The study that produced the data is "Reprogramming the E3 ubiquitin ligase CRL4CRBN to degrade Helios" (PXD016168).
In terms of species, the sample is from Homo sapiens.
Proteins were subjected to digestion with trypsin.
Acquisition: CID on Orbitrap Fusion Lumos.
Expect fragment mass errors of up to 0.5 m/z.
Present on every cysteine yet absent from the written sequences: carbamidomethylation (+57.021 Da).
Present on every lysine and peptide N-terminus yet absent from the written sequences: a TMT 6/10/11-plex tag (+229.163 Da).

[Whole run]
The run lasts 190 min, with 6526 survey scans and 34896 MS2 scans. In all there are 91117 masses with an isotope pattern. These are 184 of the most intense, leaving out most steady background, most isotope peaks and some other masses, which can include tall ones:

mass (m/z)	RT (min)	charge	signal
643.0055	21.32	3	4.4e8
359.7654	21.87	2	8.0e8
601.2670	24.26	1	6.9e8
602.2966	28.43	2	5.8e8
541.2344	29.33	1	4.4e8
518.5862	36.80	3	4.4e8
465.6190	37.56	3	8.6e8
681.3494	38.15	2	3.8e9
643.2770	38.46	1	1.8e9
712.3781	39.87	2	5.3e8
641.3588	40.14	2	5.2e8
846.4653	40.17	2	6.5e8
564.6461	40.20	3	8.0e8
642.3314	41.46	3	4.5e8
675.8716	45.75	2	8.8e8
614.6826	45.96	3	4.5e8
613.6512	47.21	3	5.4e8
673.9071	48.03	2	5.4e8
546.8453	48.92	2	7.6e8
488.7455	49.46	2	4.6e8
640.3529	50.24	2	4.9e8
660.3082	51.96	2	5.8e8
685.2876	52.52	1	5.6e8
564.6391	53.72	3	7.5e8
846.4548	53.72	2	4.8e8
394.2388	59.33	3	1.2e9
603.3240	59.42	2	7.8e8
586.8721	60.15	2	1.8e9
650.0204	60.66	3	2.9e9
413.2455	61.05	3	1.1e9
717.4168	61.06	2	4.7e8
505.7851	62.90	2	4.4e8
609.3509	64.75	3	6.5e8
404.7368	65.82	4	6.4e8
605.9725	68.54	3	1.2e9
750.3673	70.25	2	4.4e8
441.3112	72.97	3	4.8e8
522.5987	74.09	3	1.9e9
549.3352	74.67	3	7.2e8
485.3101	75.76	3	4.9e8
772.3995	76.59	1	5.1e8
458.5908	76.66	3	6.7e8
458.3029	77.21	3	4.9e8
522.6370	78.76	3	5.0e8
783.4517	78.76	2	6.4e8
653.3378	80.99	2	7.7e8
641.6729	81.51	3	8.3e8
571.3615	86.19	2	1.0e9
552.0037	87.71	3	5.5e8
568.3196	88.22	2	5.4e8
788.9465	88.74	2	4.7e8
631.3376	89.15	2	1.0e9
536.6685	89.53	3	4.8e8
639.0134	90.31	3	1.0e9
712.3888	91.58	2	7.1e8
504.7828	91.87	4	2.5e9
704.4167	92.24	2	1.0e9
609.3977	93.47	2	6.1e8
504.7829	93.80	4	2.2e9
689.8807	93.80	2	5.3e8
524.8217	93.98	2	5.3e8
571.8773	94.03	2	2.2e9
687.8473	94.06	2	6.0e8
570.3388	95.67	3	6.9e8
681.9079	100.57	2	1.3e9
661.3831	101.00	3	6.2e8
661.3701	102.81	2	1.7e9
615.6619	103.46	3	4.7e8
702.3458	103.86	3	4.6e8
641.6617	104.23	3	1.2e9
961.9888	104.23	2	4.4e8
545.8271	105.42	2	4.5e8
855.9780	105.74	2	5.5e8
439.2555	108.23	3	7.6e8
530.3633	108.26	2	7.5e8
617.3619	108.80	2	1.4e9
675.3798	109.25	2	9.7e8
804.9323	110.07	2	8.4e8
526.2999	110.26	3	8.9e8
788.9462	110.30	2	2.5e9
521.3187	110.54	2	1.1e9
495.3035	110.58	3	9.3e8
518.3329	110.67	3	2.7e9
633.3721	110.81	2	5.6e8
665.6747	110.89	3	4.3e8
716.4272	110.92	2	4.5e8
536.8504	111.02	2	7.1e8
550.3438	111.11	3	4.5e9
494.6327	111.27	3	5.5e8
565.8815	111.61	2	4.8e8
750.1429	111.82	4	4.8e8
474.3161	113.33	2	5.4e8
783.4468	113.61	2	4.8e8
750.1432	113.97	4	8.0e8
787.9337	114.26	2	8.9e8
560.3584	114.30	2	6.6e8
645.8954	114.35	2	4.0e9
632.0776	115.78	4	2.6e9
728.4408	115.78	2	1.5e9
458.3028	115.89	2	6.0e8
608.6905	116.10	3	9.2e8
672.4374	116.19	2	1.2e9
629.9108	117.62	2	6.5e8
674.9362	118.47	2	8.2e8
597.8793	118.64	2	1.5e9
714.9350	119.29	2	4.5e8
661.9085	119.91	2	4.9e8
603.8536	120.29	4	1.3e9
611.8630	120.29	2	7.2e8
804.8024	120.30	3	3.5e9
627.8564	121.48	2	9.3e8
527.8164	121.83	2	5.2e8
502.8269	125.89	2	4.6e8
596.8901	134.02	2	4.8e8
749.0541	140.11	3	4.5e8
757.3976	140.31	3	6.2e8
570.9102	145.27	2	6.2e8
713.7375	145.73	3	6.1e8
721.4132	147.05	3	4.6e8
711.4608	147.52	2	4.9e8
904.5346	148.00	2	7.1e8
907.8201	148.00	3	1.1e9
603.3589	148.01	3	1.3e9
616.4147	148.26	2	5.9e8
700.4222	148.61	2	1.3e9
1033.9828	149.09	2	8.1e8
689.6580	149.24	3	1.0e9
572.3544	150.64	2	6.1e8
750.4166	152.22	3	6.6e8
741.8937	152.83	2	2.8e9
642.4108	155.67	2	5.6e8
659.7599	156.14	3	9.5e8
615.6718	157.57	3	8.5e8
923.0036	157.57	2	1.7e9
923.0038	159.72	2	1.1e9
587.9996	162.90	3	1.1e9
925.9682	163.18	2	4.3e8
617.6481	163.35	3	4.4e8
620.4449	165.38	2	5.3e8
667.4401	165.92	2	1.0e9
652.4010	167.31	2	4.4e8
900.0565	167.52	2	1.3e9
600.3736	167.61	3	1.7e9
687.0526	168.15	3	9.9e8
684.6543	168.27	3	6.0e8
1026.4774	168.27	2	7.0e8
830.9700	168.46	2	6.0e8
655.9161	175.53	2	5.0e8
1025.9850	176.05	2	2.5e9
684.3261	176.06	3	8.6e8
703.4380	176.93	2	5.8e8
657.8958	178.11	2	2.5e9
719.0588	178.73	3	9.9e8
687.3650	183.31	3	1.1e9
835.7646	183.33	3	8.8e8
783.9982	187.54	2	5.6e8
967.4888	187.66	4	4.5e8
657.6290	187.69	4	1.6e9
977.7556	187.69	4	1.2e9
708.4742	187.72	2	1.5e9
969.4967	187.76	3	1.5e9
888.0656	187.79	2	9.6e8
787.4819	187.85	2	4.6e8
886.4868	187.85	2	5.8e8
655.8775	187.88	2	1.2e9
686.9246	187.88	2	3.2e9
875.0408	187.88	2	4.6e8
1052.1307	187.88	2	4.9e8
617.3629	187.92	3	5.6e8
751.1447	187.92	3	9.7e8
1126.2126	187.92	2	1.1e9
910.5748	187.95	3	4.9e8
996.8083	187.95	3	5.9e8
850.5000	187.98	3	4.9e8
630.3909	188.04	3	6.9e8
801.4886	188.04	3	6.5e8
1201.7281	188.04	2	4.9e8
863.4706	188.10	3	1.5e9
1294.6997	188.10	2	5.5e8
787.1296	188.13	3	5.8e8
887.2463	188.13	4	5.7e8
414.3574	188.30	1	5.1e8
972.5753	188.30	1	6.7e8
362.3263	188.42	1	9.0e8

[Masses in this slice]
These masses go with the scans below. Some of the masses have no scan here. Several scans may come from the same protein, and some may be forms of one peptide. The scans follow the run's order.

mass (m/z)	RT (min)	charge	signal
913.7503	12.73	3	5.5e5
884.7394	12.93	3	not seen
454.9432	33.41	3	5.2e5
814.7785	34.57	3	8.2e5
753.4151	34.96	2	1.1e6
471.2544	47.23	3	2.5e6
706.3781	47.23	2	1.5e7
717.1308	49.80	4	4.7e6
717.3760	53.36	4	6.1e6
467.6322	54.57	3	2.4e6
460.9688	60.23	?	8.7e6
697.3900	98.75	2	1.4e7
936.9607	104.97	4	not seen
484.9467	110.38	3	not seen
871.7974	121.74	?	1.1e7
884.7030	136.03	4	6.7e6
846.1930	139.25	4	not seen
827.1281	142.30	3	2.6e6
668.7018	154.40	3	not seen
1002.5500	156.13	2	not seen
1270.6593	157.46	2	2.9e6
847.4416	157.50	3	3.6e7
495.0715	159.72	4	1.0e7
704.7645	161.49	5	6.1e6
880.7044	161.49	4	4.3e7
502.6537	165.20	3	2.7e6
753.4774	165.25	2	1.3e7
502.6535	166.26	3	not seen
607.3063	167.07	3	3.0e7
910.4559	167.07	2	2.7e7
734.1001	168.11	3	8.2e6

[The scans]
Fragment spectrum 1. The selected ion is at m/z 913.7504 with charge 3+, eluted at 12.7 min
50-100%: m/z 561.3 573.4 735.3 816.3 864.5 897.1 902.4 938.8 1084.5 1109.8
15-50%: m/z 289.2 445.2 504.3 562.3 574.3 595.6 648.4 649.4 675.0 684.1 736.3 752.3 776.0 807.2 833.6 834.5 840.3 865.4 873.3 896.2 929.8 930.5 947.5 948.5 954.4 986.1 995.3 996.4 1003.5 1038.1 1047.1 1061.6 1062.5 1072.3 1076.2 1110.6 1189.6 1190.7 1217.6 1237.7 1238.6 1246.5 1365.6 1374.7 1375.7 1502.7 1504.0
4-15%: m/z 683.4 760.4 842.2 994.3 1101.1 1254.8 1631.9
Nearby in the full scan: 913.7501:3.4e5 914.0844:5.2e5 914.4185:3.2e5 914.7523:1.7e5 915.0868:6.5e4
Call: SQQPYNNQGQQQNMESSGSQGGR, probability 0.99
Protein: TATA-binding protein-associated factor 2N (TAF15, Q92804)
Labelled peaks: 289.2 [y3 +GGR] | 504.3 [y5 +SQ] | 561.3 [y6 +G] | 648.4 [y7 +S] | 735.3 [y8 +S] | 864.5 [y9 +E] | 995.3 [y10 +M] | 1237.7 [y12 +QN] | 1365.6 [y13 +Q] | 683.4 [y13++] | 776.0 [y15++ +GQ] | 840.3 [y16++ +Q] | 897.1 [y17++ +N] | 445.2 [b2 +SQ] | 573.4 [b3 +Q] | 833.6 [b5 +PY] | 947.5 [b6 +N] | 1061.6 [b7 +N] | 1189.6 [b8 +Q] | 1246.5 [b9 +G] | 1374.7 [b10 +Q] | 1502.7 [b11 +Q] | 752.3 [b11++] | 816.3 [b12++ +Q] | 873.3 [b13++ +N] | 938.8 [b14++ +M] | 1254.8 [b21++] | 930.5 [b6-NH3] | 807.2 [b12-H2O++] | 929.8 [b14-H2O++] | 1109.8 [b18-H2O++] | 562.3 [y6 isotope] | 574.3 [b3 isotope] | 649.4 [y7 isotope] | 736.3 [y8 isotope] | 834.5 [b5 isotope] | 865.4 [y9 isotope] | 948.5 [b6 isotope] | 996.4 [y10 isotope] | 1062.5 [b7 isotope] | 1190.7 [b8 isotope] | 1375.7 [b10 isotope]

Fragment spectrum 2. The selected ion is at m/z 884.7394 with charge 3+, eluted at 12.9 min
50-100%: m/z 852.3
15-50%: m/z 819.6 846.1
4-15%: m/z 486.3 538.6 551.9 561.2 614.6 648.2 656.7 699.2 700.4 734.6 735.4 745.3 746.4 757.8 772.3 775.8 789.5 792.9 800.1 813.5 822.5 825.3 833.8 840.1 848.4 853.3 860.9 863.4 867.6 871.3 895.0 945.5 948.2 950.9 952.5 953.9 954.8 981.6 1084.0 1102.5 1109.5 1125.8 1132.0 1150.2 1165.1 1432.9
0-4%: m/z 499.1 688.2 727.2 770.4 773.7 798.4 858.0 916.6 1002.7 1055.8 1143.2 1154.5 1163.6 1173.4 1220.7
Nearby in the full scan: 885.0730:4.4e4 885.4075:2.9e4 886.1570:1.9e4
Compared with scan 1, the neutral mass is about 87.03 Da lighter. Shared peaks include scan 1's y6, y8, y15++ and y16++. Moved by the same mass, divided by the ion's charge: that scan's b3 to 486.3 (b2 here), b14++ to 895.0 (b13++ here).
Call: QQPYNNQGQQQNMESSGSQGGR, probability 0.90
Protein: TATA-binding protein-associated factor 2N (TAF15, Q92804)
Labelled peaks: 561.2 [y6] | 735.4 [y8 +SS] | 1109.5 [y11 +NME] | 775.8 [y15++] | 840.1 [y16++ +Q] | 953.9 [y18++ +NN] | 1084.0 [y20++ +PY] | 486.3 [b2 +QQ] | 895.0 [b13++]

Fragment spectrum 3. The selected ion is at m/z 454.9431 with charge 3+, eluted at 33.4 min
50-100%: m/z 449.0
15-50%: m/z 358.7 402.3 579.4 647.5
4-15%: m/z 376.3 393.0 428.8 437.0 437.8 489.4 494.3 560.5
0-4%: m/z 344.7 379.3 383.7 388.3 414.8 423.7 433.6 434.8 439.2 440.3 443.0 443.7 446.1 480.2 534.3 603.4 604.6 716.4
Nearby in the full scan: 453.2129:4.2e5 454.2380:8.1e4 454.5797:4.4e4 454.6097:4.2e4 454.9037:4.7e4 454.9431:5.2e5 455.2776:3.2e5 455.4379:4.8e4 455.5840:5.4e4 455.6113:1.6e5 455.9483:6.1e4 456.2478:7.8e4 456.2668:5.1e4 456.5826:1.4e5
Call: SYVHSALK, probability 0.99
Protein: Ubiquitin carboxyl-terminal hydrolase 8 (USP8, P40818)
Labelled peaks: 376.3 [y1 +K] | 489.4 [y2 +L] | 560.5 [y3 +A] | 647.5 [y4 +S] | 480.2 [b2 +SY] | 579.4 [b3 +V] | 358.7 [b4++ +H] | 402.3 [b5++ +S] | 437.8 [b6++ +A] | 494.3 [b7++ +L] | 428.8 [b6-H2O++] | 449.0 [parent-H2O+++]

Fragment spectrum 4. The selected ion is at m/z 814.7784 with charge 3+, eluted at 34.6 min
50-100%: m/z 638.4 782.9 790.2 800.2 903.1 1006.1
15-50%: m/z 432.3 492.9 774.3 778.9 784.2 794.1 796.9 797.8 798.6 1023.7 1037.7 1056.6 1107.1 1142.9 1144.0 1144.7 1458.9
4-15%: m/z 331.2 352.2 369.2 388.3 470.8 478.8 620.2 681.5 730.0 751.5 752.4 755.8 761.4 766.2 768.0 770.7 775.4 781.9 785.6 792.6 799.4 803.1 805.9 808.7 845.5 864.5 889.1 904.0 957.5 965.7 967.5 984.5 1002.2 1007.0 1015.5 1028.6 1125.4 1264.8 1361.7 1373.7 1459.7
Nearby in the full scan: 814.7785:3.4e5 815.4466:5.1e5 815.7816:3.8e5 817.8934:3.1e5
Call: TTPPTTRPPPTTTPEPTAPPR, probability 0.99
Protein: T-cell surface glycoprotein CD5 (CD5, P06127)
Labelled peaks: 369.2 [y3 +PPR] | 638.4 [y6 +PTA] | 864.5 [y8 +PE] | 965.7 [y9 +T] | 1264.8 [y12 +PTT] | 1361.7 [y13 +P] | 681.5 [y13++] | 1458.9 [y14 +P] | 730.0 [y14++] | 957.5 [y18++] | 1006.1 [y19++ +P] | 1056.6 [y20++ +T] | 331.2 [b1 +T] | 432.3 [b2 +T] | 984.5 [b7] | 492.9 [b7++] | 790.2 [b13++] | 903.1 [b15++ +PE] | 1002.2 [b17++ +PT] | 1037.7 [b18++ +A] | 352.2 [y3-NH3] | 967.5 [b7-NH3] | 1028.6 [b18-H2O++] | 1459.7 [y14 isotope]

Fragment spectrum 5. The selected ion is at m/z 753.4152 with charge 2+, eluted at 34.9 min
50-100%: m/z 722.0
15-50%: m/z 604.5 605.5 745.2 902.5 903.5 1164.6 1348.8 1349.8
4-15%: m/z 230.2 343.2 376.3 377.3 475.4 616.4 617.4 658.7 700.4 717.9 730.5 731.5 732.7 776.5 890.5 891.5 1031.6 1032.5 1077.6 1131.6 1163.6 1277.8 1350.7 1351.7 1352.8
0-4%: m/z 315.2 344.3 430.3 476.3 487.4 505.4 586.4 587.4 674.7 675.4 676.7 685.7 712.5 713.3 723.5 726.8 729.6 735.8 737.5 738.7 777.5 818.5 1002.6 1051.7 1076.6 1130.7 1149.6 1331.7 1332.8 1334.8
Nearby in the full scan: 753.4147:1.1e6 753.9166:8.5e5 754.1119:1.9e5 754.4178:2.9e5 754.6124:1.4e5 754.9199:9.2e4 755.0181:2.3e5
Call: LSGENGDEVK, probability 0.99
Protein: Cytochrome c oxidase assembly factor 1 homolog (COA1, Q9GZY4)
Labelled peaks: 376.3 [y1 +K] | 475.4 [y2 +V] | 604.5 [y3 +E] | 776.5 [y5 +GD] | 890.5 [y6 +N] | 1076.6 [y8 +GE] | 1163.6 [y9 +S] | 343.2 [b1 +L] | 430.3 [b2 +S] | 487.4 [b3 +G] | 616.4 [b4 +E] | 730.5 [b5 +N] | 902.5 [b7 +GD] | 1031.6 [b8 +E] | 1130.7 [b9 +V] | 586.4 [y3-H2O] | 712.5 [b5-H2O] | 315.2 [a1] | 745.2 [parent-NH3++] | 377.3 [y1 isotope] | 476.3 [y2 isotope]

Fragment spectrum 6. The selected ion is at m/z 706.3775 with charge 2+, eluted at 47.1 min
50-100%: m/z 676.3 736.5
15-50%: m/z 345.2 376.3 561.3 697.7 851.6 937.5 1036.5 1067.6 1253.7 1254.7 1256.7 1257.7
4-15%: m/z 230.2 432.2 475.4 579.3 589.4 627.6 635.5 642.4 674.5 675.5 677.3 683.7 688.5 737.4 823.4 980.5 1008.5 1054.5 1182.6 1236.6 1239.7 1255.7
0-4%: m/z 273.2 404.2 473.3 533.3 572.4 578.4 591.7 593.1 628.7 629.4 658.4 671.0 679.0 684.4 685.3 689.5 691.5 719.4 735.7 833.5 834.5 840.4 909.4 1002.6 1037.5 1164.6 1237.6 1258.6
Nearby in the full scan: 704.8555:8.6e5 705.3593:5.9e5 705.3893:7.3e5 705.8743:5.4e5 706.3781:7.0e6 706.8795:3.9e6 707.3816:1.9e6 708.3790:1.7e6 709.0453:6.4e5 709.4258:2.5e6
Call: DSEDFNVK, probability 0.99
Protein: tRNA pseudouridine(38/39) synthase (PUS3, Q9BZE2)
Labelled peaks: 376.3 [y1 +K] | 475.4 [y2 +V] | 589.4 [y3 +N] | 736.5 [y4 +F] | 851.6 [y5 +D] | 980.5 [y6 +E] | 1067.6 [y7 +S] | 345.2 [b1 +D] | 432.2 [b2 +S] | 561.3 [b3 +E] | 676.3 [b4 +D] | 823.4 [b5 +F] | 937.5 [b6 +N] | 1036.5 [b7 +V] | 572.4 [y3-NH3] | 719.4 [y4-NH3] | 833.5 [y5-H2O] | 658.4 [b4-H2O] | 404.2 [a2] | 533.3 [a3] | 1008.5 [a7] | 697.7 [parent-H2O++] | 677.3 [b4 isotope] | 737.4 [y4 isotope] | 1037.5 [b7 isotope]

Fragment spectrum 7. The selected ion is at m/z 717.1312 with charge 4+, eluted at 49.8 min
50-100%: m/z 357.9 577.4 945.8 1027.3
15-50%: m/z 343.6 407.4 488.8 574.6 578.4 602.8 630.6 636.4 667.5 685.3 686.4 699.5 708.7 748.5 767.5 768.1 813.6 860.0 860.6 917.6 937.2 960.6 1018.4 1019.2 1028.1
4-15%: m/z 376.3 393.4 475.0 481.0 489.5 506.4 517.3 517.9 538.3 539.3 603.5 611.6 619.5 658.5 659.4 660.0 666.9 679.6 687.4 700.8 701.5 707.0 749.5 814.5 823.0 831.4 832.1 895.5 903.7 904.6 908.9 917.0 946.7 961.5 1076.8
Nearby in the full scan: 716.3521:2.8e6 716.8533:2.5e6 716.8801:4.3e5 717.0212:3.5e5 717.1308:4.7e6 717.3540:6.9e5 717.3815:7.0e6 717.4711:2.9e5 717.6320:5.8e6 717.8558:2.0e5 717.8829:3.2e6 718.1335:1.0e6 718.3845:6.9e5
Call: LYAHVYGNGQSEKPDENEK, probability 0.99
Protein: Tetratricopeptide repeat protein 27 (TTC27, Q6P3X3)
Labelled peaks: 376.3 [y1 +K] | 619.5 [y3 +NE] | 748.5 [y4 +E] | 960.6 [y6 +PD] | 481.0 [y6++] | 767.5 [y9++ +SEK] | 860.0 [y11++ +GQ] | 917.0 [y12++ +N] | 945.8 [y13++ +G] | 1027.3 [y14++ +Y] | 685.3 [y14+++] | 1076.8 [y15++ +V] | 506.4 [b2 +LY] | 577.4 [b3 +A] | 357.9 [b4++ +H] | 813.6 [b5 +V] | 407.4 [b5++] | 488.8 [b6++ +Y] | 574.6 [b8++ +GN] | 602.8 [b9++ +G] | 666.9 [b10++ +Q] | 636.4 [b13+++ +SEK] | 578.4 [b3 isotope] | 749.5 [y4 isotope] | 814.5 [b5 isotope] | 961.5 [y6 isotope]

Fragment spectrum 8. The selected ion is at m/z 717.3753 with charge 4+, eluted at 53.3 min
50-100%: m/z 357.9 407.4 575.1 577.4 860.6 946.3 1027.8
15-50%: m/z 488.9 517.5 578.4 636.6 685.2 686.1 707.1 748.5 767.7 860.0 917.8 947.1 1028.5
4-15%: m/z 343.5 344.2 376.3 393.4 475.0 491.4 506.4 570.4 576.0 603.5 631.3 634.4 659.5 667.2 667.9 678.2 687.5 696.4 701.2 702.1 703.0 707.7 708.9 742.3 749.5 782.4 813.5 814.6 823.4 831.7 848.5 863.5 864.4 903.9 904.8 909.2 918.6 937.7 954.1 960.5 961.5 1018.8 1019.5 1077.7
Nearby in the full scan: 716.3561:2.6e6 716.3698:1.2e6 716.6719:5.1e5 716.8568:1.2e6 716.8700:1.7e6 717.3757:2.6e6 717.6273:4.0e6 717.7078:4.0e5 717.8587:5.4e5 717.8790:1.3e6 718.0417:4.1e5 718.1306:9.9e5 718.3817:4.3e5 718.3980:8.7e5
Against scan 7, this peptide measures about 0.98 Da heavier. Shared peaks include that scan's b13+++, y1, y4, y6, y9++, y11++, y13++ and y14++.
Call: LYAHVYGN[Deamidated]GQSEKPDENEK, probability 0.95
Protein: Tetratricopeptide repeat protein 27 (TTC27, Q6P3X3)
Labelled peaks: 376.3 [y1 +K] | 748.5 [y4 +ENE] | 863.5 [y5 +D] | 960.5 [y6 +P] | 767.7 [y9++ +SEK] | 831.7 [y10++ +Q] | 860.0 [y11++ +G] | 917.8 [y12++ +N[Deamidated]] | 946.3 [y13++ +G] | 631.3 [y13+++] | 1027.8 [y14++ +Y] | 506.4 [b2 +LY] | 577.4 [b3 +A] | 357.9 [b4++ +H] | 813.5 [b5 +V] | 407.4 [b5++] | 488.9 [b6++ +Y] | 517.5 [b7++ +G] | 575.1 [b8++ +N[Deamidated]] | 603.5 [b9++ +G] | 954.1 [b13++] | 636.6 [b13+++] | 1018.8 [y14-H2O++] | 696.4 [b4-H2O] | 578.4 [b3 isotope] | 749.5 [y4 isotope] | 814.6 [b5 isotope] | 961.5 [y6 isotope]

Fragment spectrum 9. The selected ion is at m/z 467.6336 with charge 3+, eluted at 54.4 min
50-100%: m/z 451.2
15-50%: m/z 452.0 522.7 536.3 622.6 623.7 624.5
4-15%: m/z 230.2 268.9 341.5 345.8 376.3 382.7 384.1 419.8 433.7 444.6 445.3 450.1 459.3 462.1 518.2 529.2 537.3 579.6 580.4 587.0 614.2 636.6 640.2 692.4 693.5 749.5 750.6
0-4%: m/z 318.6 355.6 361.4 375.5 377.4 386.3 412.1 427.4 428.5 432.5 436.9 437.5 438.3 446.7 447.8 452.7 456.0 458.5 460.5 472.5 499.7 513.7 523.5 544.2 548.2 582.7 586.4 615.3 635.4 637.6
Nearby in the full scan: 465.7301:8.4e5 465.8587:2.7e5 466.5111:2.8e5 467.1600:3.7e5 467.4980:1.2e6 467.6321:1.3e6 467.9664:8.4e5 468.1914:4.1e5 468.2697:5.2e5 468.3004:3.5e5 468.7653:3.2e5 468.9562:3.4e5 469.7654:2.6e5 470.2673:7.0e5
Call: RPLLGVCK, probability 0.98
Protein: BCAS3 microtubule associated cell migration factor (BCAS3, Q9H6U6)
Labelled peaks: 376.3 [y1 +K] | 536.3 [y2 +C] | 635.4 [y3 +V] | 692.4 [y4 +G] | 386.3 [b1 +R] | 518.2 [y2-H2O] | 579.6 [b3-NH3] | 377.4 [y1 isotope]

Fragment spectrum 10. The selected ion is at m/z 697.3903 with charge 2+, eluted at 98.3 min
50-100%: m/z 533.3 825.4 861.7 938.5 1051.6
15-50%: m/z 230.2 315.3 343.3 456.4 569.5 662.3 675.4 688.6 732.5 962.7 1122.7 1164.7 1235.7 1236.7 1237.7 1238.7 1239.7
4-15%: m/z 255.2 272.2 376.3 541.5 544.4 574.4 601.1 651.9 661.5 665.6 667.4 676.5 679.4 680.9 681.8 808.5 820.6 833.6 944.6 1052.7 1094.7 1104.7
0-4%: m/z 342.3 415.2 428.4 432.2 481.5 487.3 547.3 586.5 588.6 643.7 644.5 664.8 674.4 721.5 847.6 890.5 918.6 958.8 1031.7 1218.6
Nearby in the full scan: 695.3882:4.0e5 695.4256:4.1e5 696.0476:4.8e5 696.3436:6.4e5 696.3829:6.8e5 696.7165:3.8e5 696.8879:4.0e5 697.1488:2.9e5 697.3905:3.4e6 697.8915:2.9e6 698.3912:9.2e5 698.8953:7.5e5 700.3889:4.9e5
Call: ILLYETCPR, probability 0.99
Protein: T-cell surface glycoprotein CD1b (CD1B, P29016)
Labelled peaks: 272.2 [y2 +PR] | 432.2 [y3 +C] | 533.3 [y4 +T] | 662.3 [y5 +E] | 825.4 [y6 +Y] | 938.5 [y7 +L] | 1051.6 [y8 +L] | 343.3 [b1 +I] | 456.4 [b2 +L] | 569.5 [b3 +L] | 732.5 [b4 +Y] | 861.7 [b5 +E] | 962.7 [b6 +T] | 1122.7 [b7 +C] | 255.2 [y2-NH3] | 415.2 [y3-NH3] | 644.5 [y5-H2O] | 808.5 [y6-NH3] | 944.6 [b6-H2O] | 1104.7 [b7-H2O] | 315.3 [a1] | 428.4 [a2] | 541.5 [a3] | 833.6 [a5] | 1094.7 [a7] | 688.6 [parent-H2O++] | 1052.7 [y8 isotope]

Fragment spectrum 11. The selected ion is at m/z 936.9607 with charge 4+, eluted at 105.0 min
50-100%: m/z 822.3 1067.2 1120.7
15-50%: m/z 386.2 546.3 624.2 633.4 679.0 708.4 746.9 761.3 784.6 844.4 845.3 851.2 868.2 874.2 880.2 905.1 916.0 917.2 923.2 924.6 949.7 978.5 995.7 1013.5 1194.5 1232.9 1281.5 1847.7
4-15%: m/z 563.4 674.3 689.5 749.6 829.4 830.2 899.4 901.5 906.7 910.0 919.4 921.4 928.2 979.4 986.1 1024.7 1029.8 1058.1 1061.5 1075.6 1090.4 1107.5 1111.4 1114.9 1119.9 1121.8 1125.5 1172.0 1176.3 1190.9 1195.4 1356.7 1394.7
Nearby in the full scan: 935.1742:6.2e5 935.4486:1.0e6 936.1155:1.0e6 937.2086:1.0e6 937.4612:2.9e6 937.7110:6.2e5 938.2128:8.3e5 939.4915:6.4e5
Call: EYADSFGKPPHPIPAGDILSSEGCSQCPGGR, probability 0.99
Protein: Isoform 3 of Ethanolamine-phosphate cytidylyltransferase (PCYT2, Q99447-3)
Labelled peaks: 386.2 [y4] | 546.3 [y5 +C] | 674.3 [y6 +Q] | 761.3 [y7 +S] | 921.4 [y8 +C] | 978.5 [y9 +G] | 1107.5 [y10 +E] | 1194.5 [y11 +S] | 1281.5 [y12 +S] | 1394.7 [y13 +L] | 1847.7 [y18] | 924.6 [y18++] | 1029.8 [y20++ +PI] | 1013.5 [y27+++] | 708.4 [b4] | 1356.7 [b8] | 679.0 [b8++] | 844.4 [b11++ +PPH] | 949.7 [b13++ +PI] | 1119.9 [b17++] | 746.9 [b17+++] | 1176.3 [b18++ +I] | 784.6 [b18+++] | 1232.9 [b19++ +L] | 822.3 [b19+++] | 851.2 [b20+++ +S] | 880.2 [b21+++ +S] | 923.2 [b22+++ +E] | 995.7 [b24+++ +GC] | 1067.2 [b26+++ +SQ] | 1120.7 [b27+++ +C] | 1172.0 [b29+++ +PG] | 1190.9 [b30+++ +G] | 1090.4 [y10-NH3] | 1024.7 [b15-H2O++ or b25+++] | 979.4 [y9 isotope] | 1195.4 [y11 isotope]

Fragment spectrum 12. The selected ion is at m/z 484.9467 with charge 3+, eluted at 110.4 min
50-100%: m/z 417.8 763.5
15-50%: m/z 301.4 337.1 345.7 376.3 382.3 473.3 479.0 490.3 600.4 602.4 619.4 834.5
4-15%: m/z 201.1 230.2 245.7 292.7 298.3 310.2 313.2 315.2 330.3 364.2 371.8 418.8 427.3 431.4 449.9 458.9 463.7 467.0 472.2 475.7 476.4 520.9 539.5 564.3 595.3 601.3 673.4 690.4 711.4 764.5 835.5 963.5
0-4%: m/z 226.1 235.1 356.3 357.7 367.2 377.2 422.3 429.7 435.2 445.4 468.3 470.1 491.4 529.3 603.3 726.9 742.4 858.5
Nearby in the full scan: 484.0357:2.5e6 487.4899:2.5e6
Call: WLAYAENK, probability 0.99
Protein: BCAS3 microtubule associated cell migration factor (BCAS3, Q9H6U6)
Labelled peaks: 376.3 [y1 +K] | 490.3 [y2 +N] | 245.7 [y2++] | 619.4 [y3 +E] | 310.2 [y3++] | 690.4 [y4 +A] | 345.7 [y4++] | 427.3 [y5++ +Y] | 529.3 [b2 +WL] | 600.4 [b3 +A] | 763.5 [b4 +Y] | 382.3 [b4++] | 834.5 [b5 +A] | 417.8 [b5++] | 963.5 [b6 +E] | 539.5 [b7++ +N] | 602.4 [y3-NH3] | 673.4 [y4-NH3] | 473.3 [b6-H2O++ or y2-NH3] | 479.0 [parent-H2O+++] | 377.2 [y1 isotope] | 491.4 [y2 isotope] | 603.3 [y3-NH3 isotope] | 764.5 [b4 isotope] | 835.5 [b5 isotope]

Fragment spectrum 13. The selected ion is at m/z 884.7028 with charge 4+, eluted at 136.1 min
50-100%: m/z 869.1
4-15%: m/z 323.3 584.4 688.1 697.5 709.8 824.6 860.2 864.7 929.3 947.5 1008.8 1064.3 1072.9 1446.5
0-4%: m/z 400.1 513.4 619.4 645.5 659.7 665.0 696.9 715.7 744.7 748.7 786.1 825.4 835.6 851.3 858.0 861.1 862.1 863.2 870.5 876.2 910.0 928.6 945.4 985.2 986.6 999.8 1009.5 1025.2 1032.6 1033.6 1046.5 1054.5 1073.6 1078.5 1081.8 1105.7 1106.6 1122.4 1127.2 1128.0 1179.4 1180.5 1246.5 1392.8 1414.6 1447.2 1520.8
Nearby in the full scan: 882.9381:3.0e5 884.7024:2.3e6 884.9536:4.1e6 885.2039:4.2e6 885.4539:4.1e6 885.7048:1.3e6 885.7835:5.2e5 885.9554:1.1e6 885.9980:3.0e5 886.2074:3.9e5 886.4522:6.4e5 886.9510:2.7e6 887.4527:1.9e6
Call: GLLALGDYM[Oxidation]NVQCHACIGGTNVGEDIRK, probability 0.99
Protein: Eukaryotic initiation factor 4A-III (EIF4A3, P38919)
Labelled peaks: 645.5 [y3 +IRK] | 323.3 [y3++] | 824.6 [y13++] | 860.2 [y14++ +A] | 619.4 [y15+++ +H] | 584.4 [b4] | 697.5 [b5 +L] | 869.1 [b7 +GD] | 1032.6 [b8 +Y] | 1025.2 [b16++] | 1033.6 [b8 isotope]

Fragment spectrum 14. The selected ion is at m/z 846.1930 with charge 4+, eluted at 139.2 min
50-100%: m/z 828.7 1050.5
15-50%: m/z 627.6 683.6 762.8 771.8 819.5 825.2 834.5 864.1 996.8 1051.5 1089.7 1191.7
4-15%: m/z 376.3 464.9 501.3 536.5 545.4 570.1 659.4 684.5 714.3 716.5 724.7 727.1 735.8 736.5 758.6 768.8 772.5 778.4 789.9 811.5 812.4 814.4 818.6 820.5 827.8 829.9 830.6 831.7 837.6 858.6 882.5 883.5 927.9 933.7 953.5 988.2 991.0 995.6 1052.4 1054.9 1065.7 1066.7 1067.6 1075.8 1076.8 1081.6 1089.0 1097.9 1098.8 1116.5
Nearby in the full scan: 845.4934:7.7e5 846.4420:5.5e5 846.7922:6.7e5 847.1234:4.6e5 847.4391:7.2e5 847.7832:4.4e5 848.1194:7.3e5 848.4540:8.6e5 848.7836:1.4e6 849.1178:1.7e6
Call: NINKPLDISSDPLNQSHPSGMLCVMR, probability 0.99
Protein: A-kinase anchor protein 11 (AKAP11, Q9UKA4)
Labelled peaks: 953.5 [y8] | 1050.5 [y9 +P] | 864.1 [y15++] | 464.9 [b4++] | 570.1 [b6++ +PL] | 627.6 [b7++ +D] | 828.7 [b11++] | 933.7 [b13++ +PL] | 991.0 [b14++ +N] | 1054.9 [b15++ +Q] | 778.4 [b17+++ +SH] | 858.6 [b20+++ +PSG] | 1051.5 [y9 isotope]

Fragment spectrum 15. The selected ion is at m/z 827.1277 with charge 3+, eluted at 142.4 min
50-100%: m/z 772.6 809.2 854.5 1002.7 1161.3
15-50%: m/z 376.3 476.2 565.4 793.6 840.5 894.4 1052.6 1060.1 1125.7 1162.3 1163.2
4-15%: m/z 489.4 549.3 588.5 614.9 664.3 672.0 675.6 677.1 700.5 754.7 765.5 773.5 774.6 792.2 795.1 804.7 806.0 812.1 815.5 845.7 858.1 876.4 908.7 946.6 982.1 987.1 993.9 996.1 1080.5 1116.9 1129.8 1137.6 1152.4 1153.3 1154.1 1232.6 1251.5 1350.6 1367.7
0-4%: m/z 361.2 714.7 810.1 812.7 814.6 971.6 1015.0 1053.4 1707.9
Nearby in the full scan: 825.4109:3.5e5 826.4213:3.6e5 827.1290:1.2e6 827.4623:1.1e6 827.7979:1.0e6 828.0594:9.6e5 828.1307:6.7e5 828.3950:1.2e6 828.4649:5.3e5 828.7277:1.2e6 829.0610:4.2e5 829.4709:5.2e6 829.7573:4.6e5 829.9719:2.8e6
Call: MDGMTEWGNVKPSVIK, probability 0.99
Protein: tRNA pseudouridine(38/39) synthase (PUS3, Q9BZE2)
Labelled peaks: 376.3 [y1 +K] | 489.4 [y2 +I] | 588.5 [y3 +V] | 675.6 [y4 +S] | 772.6 [y5 +P] | 1129.8 [y6 +K] | 565.4 [y6++] | 614.9 [y7++ +V] | 672.0 [y8++ +N] | 700.5 [y9++ +G] | 793.6 [y10++ +W] | 858.1 [y11++ +E] | 908.7 [y12++ +T] | 1002.7 [y14++ +GM] | 1060.1 [y15++ +D] | 361.2 [b1 +M] | 476.2 [b2 +D] | 664.3 [b4 +GM] | 765.5 [b5 +T] | 894.4 [b6 +E] | 1080.5 [b7 +W] | 1137.6 [b8 +G] | 1251.5 [b9 +N] | 1350.6 [b10 +V] | 1707.9 [b11 +K] | 854.5 [b11++] | 946.6 [b13++ +PS] | 996.1 [b14++ +V] | 1052.6 [b15++ +I] | 754.7 [y5-H2O] | 876.4 [b6-H2O] | 845.7 [b11-H2O++] | 987.1 [b14-H2O++] | 773.5 [y5 isotope]

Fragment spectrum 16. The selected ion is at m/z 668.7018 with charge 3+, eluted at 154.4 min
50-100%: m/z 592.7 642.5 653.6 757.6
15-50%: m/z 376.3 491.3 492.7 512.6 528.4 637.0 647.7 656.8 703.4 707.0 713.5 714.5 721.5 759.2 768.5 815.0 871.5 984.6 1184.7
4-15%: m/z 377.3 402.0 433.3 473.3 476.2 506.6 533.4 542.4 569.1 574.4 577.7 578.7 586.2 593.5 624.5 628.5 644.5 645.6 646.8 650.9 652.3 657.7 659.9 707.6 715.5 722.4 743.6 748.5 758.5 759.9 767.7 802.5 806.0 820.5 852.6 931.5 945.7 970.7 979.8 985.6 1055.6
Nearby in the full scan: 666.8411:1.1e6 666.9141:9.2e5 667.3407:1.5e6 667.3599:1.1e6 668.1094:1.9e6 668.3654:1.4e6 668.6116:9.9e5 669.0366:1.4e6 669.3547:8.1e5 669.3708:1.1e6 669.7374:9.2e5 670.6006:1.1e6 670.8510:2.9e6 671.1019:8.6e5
Call: INEGDLIAEVETDK, probability 0.99
Protein: Dihydrolipoyllysine-residue acetyltransferase component of pyruvate dehydrogenase complex, mitochondrial (DLAT, P10515)
Labelled peaks: 376.3 [y1 +K] | 491.3 [y2 +D] | 721.5 [y4 +ET] | 820.5 [y5 +V] | 586.2 [b3 +INE] | 871.5 [b6 +GDL] | 984.6 [b7 +I] | 492.7 [b7++] | 1055.6 [b8 +A] | 528.4 [b8++] | 1184.7 [b9 +E] | 592.7 [b9++] | 642.5 [b10++ +V] | 707.0 [b11++ +E] | 757.6 [b12++ +T] | 815.0 [b13++ +D] | 473.3 [y2-H2O] | 574.4 [y3-H2O] | 703.4 [y4-H2O] | 802.5 [y5-H2O] | 931.5 [y6-H2O] | 748.5 [b12-H2O++] | 806.0 [b13-H2O++] | 377.3 [y1 isotope] | 722.4 [y4 isotope] | 985.6 [b7 isotope]

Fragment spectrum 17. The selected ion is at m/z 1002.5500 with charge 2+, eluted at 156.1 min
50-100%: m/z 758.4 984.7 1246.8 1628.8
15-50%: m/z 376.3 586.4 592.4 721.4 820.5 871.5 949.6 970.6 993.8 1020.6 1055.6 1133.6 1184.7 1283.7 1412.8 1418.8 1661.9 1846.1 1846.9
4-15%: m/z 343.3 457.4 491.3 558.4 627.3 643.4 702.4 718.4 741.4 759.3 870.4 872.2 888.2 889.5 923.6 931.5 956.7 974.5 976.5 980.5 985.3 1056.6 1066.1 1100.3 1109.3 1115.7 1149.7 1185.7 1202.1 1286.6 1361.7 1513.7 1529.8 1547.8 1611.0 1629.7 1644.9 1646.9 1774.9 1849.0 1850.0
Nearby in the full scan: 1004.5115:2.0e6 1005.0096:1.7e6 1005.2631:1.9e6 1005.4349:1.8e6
Same neutral mass as scan 16, at another charge, but 2 min later. Recurring here: scan 16's b6, b7, b8, b9, y1, y2, y4 and y5.
Call: INEGDLIAEVETDK, probability 0.99
Protein: Dihydrolipoyllysine-residue acetyltransferase component of pyruvate dehydrogenase complex, mitochondrial (DLAT, P10515)
Labelled peaks: 376.3 [y1 +K] | 491.3 [y2 +D] | 592.4 [y3 +T] | 721.4 [y4 +E] | 820.5 [y5 +V] | 949.6 [y6 +E] | 1020.6 [y7 +A] | 1133.6 [y8 +I] | 1246.8 [y9 +L] | 1361.7 [y10 +D] | 1418.8 [y11 +G] | 1547.8 [y12 +E] | 1661.9 [y13 +N] | 343.3 [b1 +I] | 457.4 [b2 +N] | 586.4 [b3 +E] | 643.4 [b4 +G] | 758.4 [b5 +D] | 871.5 [b6 +L] | 984.7 [b7 +I] | 1055.6 [b8 +A] | 1184.7 [b9 +E] | 1283.7 [b10 +V] | 1412.8 [b11 +E] | 1513.7 [b12 +T] | 1628.8 [b13 +D] | 931.5 [y6-H2O] | 1115.7 [y8-H2O] | 1529.8 [y12-H2O] | 1644.9 [y13-NH3] | 741.4 [b5-NH3] | 1611.0 [b13-H2O] | 558.4 [a3] | 956.7 [a7] | 993.8 [parent-H2O++] | 759.3 [b5 isotope] | 1056.6 [b8 isotope] | 1185.7 [b9 isotope] | 1629.7 [b13 isotope]

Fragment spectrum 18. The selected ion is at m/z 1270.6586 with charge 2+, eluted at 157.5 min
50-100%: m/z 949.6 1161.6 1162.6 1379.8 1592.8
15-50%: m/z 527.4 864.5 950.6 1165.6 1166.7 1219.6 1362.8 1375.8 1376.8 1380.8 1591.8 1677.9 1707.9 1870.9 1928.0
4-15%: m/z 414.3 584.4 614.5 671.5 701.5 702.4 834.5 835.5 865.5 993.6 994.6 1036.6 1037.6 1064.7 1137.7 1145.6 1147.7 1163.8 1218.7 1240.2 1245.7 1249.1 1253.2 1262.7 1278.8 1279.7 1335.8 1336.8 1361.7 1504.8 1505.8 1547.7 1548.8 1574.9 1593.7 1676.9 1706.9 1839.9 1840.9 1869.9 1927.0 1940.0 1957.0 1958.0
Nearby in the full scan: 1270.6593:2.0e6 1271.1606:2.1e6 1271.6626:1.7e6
Call: AILGSYDSELTPAEYSPQLTR, probability 0.99
Protein: Mitotic spindle assembly checkpoint protein MAD1 (MAD1L1, Q9Y6D9)
Labelled peaks: 614.5 [y5] | 701.5 [y6 +S] | 864.5 [y7 +Y] | 993.6 [y8 +E] | 1064.7 [y9 +A] | 1161.6 [y10 +P] | 1262.7 [y11 +T] | 1375.8 [y12 +L] | 1504.8 [y13 +E] | 1591.8 [y14 +S] | 1706.9 [y15 +D] | 1869.9 [y16 +Y] | 1957.0 [y17 +S] | 414.3 [b2 +AI] | 527.4 [b3 +L] | 584.4 [b4 +G] | 671.5 [b5 +S] | 834.5 [b6 +Y] | 949.6 [b7 +D] | 1036.6 [b8 +S] | 1165.6 [b9 +E] | 1278.8 [b10 +L] | 1379.8 [b11 +T] | 1547.7 [b13 +PA] | 1676.9 [b14 +E] | 1839.9 [b15 +Y] | 1927.0 [b16 +S] | 1245.7 [y11-NH3] | 1574.9 [y14-NH3] | 1940.0 [y17-NH3] | 1147.7 [b9-H2O] | 1361.7 [b11-H2O] | 1362.8 [b11-NH3] | 1137.7 [a9] | 702.4 [y6 isotope] | 835.5 [b6 isotope] | 865.5 [y7 isotope] | 950.6 [b7 isotope] | 994.6 [y8 isotope] | 1037.6 [b8 isotope] | 1166.7 [b9 isotope] | 1380.8 [b11 isotope] | 1505.8 [y13 isotope]

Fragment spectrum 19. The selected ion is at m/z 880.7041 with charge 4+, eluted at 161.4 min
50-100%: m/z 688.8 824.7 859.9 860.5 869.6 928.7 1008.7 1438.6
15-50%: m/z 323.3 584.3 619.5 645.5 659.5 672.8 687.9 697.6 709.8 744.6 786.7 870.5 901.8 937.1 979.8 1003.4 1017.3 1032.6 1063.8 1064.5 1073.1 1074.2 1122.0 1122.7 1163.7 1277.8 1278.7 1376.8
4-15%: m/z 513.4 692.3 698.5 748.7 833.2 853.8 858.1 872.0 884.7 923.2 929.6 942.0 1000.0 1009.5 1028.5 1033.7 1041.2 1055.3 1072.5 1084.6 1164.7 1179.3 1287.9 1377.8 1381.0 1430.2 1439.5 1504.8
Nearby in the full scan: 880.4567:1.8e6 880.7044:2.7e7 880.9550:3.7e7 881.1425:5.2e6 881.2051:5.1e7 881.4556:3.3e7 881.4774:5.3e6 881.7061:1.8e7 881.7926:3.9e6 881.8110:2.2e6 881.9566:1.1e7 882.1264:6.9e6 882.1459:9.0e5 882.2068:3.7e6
Relative to scan 13, this peptide measures about 15.99 Da lighter. The peaks in common include scan 13's b5, b7, b8, y3, y3++, y13++, y14++ and y15+++. Shifted by that mass, divided by the ion's charge: scan 13's b16++ to 1017.3.
Call: GLLALGDYMNVQCHACIGGTNVGEDIRK, probability 0.99
Protein: Eukaryotic initiation factor 4A-III (EIF4A3, P38919)
Labelled peaks: 645.5 [y3 +IRK] | 323.3 [y3++] | 659.5 [y10++] | 687.9 [y11++ +G] | 744.6 [y12++ +I] | 824.7 [y13++ +C] | 859.9 [y14++ +A] | 928.7 [y15++ +H] | 619.5 [y15+++] | 1008.7 [y16++ +C] | 1072.5 [y17++ +Q] | 748.7 [y18+++ +V] | 1179.3 [y19++ +N] | 786.7 [y19+++] | 884.7 [y21+++ +YM] | 942.0 [y23+++ +GD] | 979.8 [y24+++ +L] | 1003.4 [y25+++ +A] | 1041.2 [y26+++ +L] | 513.4 [b3 +GLL] | 584.3 [b4 +A] | 697.6 [b5 +L] | 869.6 [b7 +GD] | 1032.6 [b8 +Y] | 1163.7 [b9 +M] | 1277.8 [b10 +N] | 1376.8 [b11 +V] | 1504.8 [b12 +Q] | 901.8 [b14++ +CH] | 937.1 [b15++ +A] | 1017.3 [b16++ +C] | 1287.9 [b22++] | 1381.0 [b24++ +GE] | 1438.6 [b25++ +D] | 698.5 [b5 isotope] | 870.5 [b7 isotope] | 1033.7 [b8 isotope] | 1164.7 [b9 isotope] | 1278.7 [b10 isotope] | 1377.8 [b11 isotope]

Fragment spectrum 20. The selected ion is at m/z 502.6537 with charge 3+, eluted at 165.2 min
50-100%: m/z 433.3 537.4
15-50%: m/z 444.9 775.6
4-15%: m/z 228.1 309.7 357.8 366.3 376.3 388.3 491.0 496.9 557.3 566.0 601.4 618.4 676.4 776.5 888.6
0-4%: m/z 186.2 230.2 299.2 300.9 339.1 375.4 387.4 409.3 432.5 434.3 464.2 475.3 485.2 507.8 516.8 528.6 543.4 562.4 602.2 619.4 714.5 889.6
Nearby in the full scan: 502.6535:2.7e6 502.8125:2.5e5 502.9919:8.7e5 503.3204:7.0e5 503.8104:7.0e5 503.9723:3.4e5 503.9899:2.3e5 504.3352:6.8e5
Call: YLLGVLNAGK, probability 0.99
Protein: T-cell surface glycoprotein CD1b (CD1B, P29016)
Labelled peaks: 376.3 [y1 +K] | 433.3 [y2 +G] | 618.4 [y4 +NA] | 309.7 [y4++] | 366.3 [y5++ +L] | 619.4 [b3 +YLL] | 676.4 [b4 +G] | 775.6 [b5 +V] | 388.3 [b5++] | 888.6 [b6 +L] | 537.4 [b8++ +NA] | 566.0 [b9++ +G] | 714.5 [y5-NH3] | 557.3 [y9++ or b9-H2O++] | 601.4 [y4-NH3 or b3-H2O] | 496.9 [parent-H2O+++] | 434.3 [y2 isotope] | 776.5 [b5 isotope] | 889.6 [b6 isotope]

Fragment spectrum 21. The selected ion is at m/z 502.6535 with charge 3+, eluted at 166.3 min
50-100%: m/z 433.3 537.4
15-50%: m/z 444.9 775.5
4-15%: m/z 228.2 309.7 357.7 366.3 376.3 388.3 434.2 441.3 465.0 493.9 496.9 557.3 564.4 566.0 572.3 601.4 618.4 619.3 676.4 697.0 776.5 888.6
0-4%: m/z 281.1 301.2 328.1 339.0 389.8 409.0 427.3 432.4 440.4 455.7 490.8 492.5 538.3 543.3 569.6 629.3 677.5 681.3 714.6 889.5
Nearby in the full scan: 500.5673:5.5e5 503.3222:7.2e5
The same precursor as scan 20. Recurring here: that scan's b6, b8++, b9++, y1, y2, y4, y4++ and y5++.
Call: YLLGVLNAGK, probability 0.99
Protein: T-cell surface glycoprotein CD1b (CD1B, P29016)
Labelled peaks: 376.3 [y1 +K] | 433.3 [y2 +G] | 618.4 [y4 +NA] | 309.7 [y4++] | 366.3 [y5++ +L] | 676.4 [b4] | 775.5 [b5 +V] | 388.3 [b5++] | 888.6 [b6 +L] | 537.4 [b8++ +NA] | 566.0 [b9++ +G] | 714.6 [y5-NH3] | 601.4 [b3-H2O or y4-NH3] | 496.9 [parent-H2O+++] | 434.2 [y2 isotope] | 677.5 [b4 isotope] | 776.5 [b5 isotope] | 889.5 [b6 isotope]

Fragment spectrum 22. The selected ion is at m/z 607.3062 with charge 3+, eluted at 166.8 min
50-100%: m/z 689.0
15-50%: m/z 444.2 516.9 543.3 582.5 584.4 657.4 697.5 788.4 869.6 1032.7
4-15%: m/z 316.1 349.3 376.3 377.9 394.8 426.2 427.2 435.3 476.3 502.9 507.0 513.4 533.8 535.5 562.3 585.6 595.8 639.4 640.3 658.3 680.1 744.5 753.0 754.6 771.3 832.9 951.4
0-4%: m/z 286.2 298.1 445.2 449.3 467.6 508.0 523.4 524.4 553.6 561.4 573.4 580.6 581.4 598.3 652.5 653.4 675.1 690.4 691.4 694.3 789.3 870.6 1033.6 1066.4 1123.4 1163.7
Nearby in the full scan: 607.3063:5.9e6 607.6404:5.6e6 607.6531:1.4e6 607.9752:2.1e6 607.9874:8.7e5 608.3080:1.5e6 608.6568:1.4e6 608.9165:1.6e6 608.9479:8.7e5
Compared with scan 19, the neutral mass is about 1699.89 Da lighter. Recurring here: scan 19's b3, b4, b5, b7, b8 and b9.
Call: GLLALGDYMNVQCH, probability 0.99
Protein: Eukaryotic initiation factor 4A-III (EIF4A3, P38919)
Labelled peaks: 316.1 [y2 +CH] | 444.2 [y3 +Q] | 543.3 [y4 +V] | 657.4 [y5 +N] | 788.4 [y6 +M] | 951.4 [y7 +Y] | 476.3 [y7++] | 1066.4 [y8 +D] | 533.8 [y8++] | 1123.4 [y9 +G] | 562.3 [y9++] | 513.4 [b3 +GLL] | 584.4 [b4 +A] | 697.5 [b5 +L] | 349.3 [b5++] | 754.6 [b6 +G] | 869.6 [b7 +D] | 435.3 [b7++] | 1032.7 [b8 +Y] | 516.9 [b8++] | 1163.7 [b9 +M] | 582.5 [b9++] | 689.0 [b11++ +NV] | 753.0 [b12++ +Q] | 298.1 [y2-H2O] | 426.2 [y3-H2O] | 427.2 [y3-NH3] | 771.3 [y6-NH3] | 639.4 [b10++ or y5-H2O] | 445.2 [y3 isotope] | 585.6 [b4 isotope] | 658.3 [y5 isotope] | 789.3 [y6 isotope] | 870.6 [b7 isotope] | 1033.6 [b8 isotope]

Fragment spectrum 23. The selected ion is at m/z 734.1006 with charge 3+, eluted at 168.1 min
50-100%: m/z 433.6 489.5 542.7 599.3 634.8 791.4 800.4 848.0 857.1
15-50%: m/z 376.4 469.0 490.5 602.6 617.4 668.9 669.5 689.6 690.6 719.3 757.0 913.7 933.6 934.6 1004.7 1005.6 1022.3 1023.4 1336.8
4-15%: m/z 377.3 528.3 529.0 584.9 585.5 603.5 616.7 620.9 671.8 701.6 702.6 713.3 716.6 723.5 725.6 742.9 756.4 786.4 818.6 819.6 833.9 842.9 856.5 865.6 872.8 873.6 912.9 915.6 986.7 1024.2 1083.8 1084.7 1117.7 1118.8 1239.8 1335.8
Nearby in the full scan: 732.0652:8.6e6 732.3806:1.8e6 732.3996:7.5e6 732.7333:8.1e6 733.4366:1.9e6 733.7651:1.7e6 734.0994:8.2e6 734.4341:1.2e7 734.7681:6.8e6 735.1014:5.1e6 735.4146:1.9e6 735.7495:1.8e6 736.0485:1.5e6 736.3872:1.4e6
Call: KYDAFLAS[Formyl]ESLIK, probability 0.90
Protein: Large ribosomal subunit protein uL1 (RPL10A, P62906)
Labelled peaks: 376.4 [y1 +K] | 489.5 [y2 +I] | 602.6 [y3 +L] | 689.6 [y4 +S] | 818.6 [y5 +E] | 933.6 [y6 +S[Formyl]] | 1004.7 [y7 +A] | 1117.7 [y8 +L] | 1335.8 [y10 +AF] | 865.6 [b3 +KYD] | 433.6 [b3++] | 469.0 [b4++ +A] | 1083.8 [b5 +F] | 542.7 [b5++] | 599.3 [b6++ +L] | 634.8 [b7++ +A] | 756.4 [b9++ +S[Formyl]E] | 856.5 [b11++ +SL] | 585.5 [y3-NH3] | 915.6 [y6-H2O] | 986.7 [y7-H2O] | 377.3 [y1 isotope] | 490.5 [y2 isotope] | 603.5 [y3 isotope] | 690.6 [y4 isotope] | 934.6 [y6 isotope]

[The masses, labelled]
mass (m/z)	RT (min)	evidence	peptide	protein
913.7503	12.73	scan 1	SQQPYNNQGQQQNMESSGSQGGR	TAF15
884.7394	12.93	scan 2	QQPYNNQGQQQNMESSGSQGGR	TAF15
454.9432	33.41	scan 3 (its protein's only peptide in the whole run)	SYVHSALK	USP8 (rests on one peptide)
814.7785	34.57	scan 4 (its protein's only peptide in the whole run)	TTPPTTRPPPTTTPEPTAPPR	CD5 (rests on one peptide)
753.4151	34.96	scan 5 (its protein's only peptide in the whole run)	LSGENGDEVK	COA1 (rests on one peptide)
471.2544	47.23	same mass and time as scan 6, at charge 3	DSEDFNVK	PUS3
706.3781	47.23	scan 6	DSEDFNVK	PUS3
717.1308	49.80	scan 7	LYAHVYGNGQSEKPDENEK	TTC27
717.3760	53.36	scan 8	LYAHVYGN[Deamidated]GQSEKPDENEK	TTC27
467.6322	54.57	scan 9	RPLLGVCK	BCAS3
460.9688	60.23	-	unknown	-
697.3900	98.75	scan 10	ILLYETCPR	CD1B
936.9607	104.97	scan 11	EYADSFGKPPHPIPAGDILSSEGCSQCPGGR	PCYT2
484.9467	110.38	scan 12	WLAYAENK	BCAS3
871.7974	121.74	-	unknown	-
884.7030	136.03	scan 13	GLLALGDYM[Oxidation]NVQCHACIGGTNVGEDIRK	EIF4A3
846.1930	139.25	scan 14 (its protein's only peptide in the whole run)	NINKPLDISSDPLNQSHPSGMLCVMR	AKAP11 (rests on one peptide)
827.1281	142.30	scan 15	MDGMTEWGNVKPSVIK	PUS3
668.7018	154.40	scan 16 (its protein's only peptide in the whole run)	INEGDLIAEVETDK	DLAT (rests on one peptide)
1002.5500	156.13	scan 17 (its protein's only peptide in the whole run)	INEGDLIAEVETDK	DLAT (rests on one peptide)
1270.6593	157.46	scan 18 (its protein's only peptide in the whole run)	AILGSYDSELTPAEYSPQLTR	MAD1L1 (rests on one peptide)
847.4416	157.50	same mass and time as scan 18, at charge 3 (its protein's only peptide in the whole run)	AILGSYDSELTPAEYSPQLTR	MAD1L1 (rests on one peptide)
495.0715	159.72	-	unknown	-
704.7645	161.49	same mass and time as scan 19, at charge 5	GLLALGDYMNVQCHACIGGTNVGEDIRK	EIF4A3
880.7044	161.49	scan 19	GLLALGDYMNVQCHACIGGTNVGEDIRK	EIF4A3
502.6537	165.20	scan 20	YLLGVLNAGK	CD1B
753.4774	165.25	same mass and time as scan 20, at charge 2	YLLGVLNAGK	CD1B
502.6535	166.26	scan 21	YLLGVLNAGK	CD1B
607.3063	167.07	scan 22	GLLALGDYMNVQCH	EIF4A3
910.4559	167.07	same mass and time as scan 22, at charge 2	GLLALGDYMNVQCH	EIF4A3
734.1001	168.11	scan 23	KYDAFLAS[Formyl]ESLIK	RPL10A

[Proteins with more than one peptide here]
- Scans 1 and 2: 2 peptides of TATA-binding protein-associated factor 2N (TAF15, Q92804). These scans cover residues 79-101 of its 592 residues.
- Scans 6 and 15: 2 peptides of tRNA pseudouridine(38/39) synthase (PUS3, Q9BZE2). These scans cover residues 141-148 and 382-397 of its 481 residues.
- Scans 9 and 12: 2 peptides of BCAS3 microtubule associated cell migration factor (BCAS3, Q9H6U6). These scans cover residues 146-153 and 239-246 of its 928 residues.
- Scans 10, 20 and 21: 2 peptides of T-cell surface glycoprotein CD1b (CD1B, P29016). These scans cover residues 178-196 of its 333 residues.
- Scans 13, 19 and 22: 2 peptides of Eukaryotic initiation factor 4A-III (EIF4A3, P38919). These scans cover residues 125-152 of its 411 residues.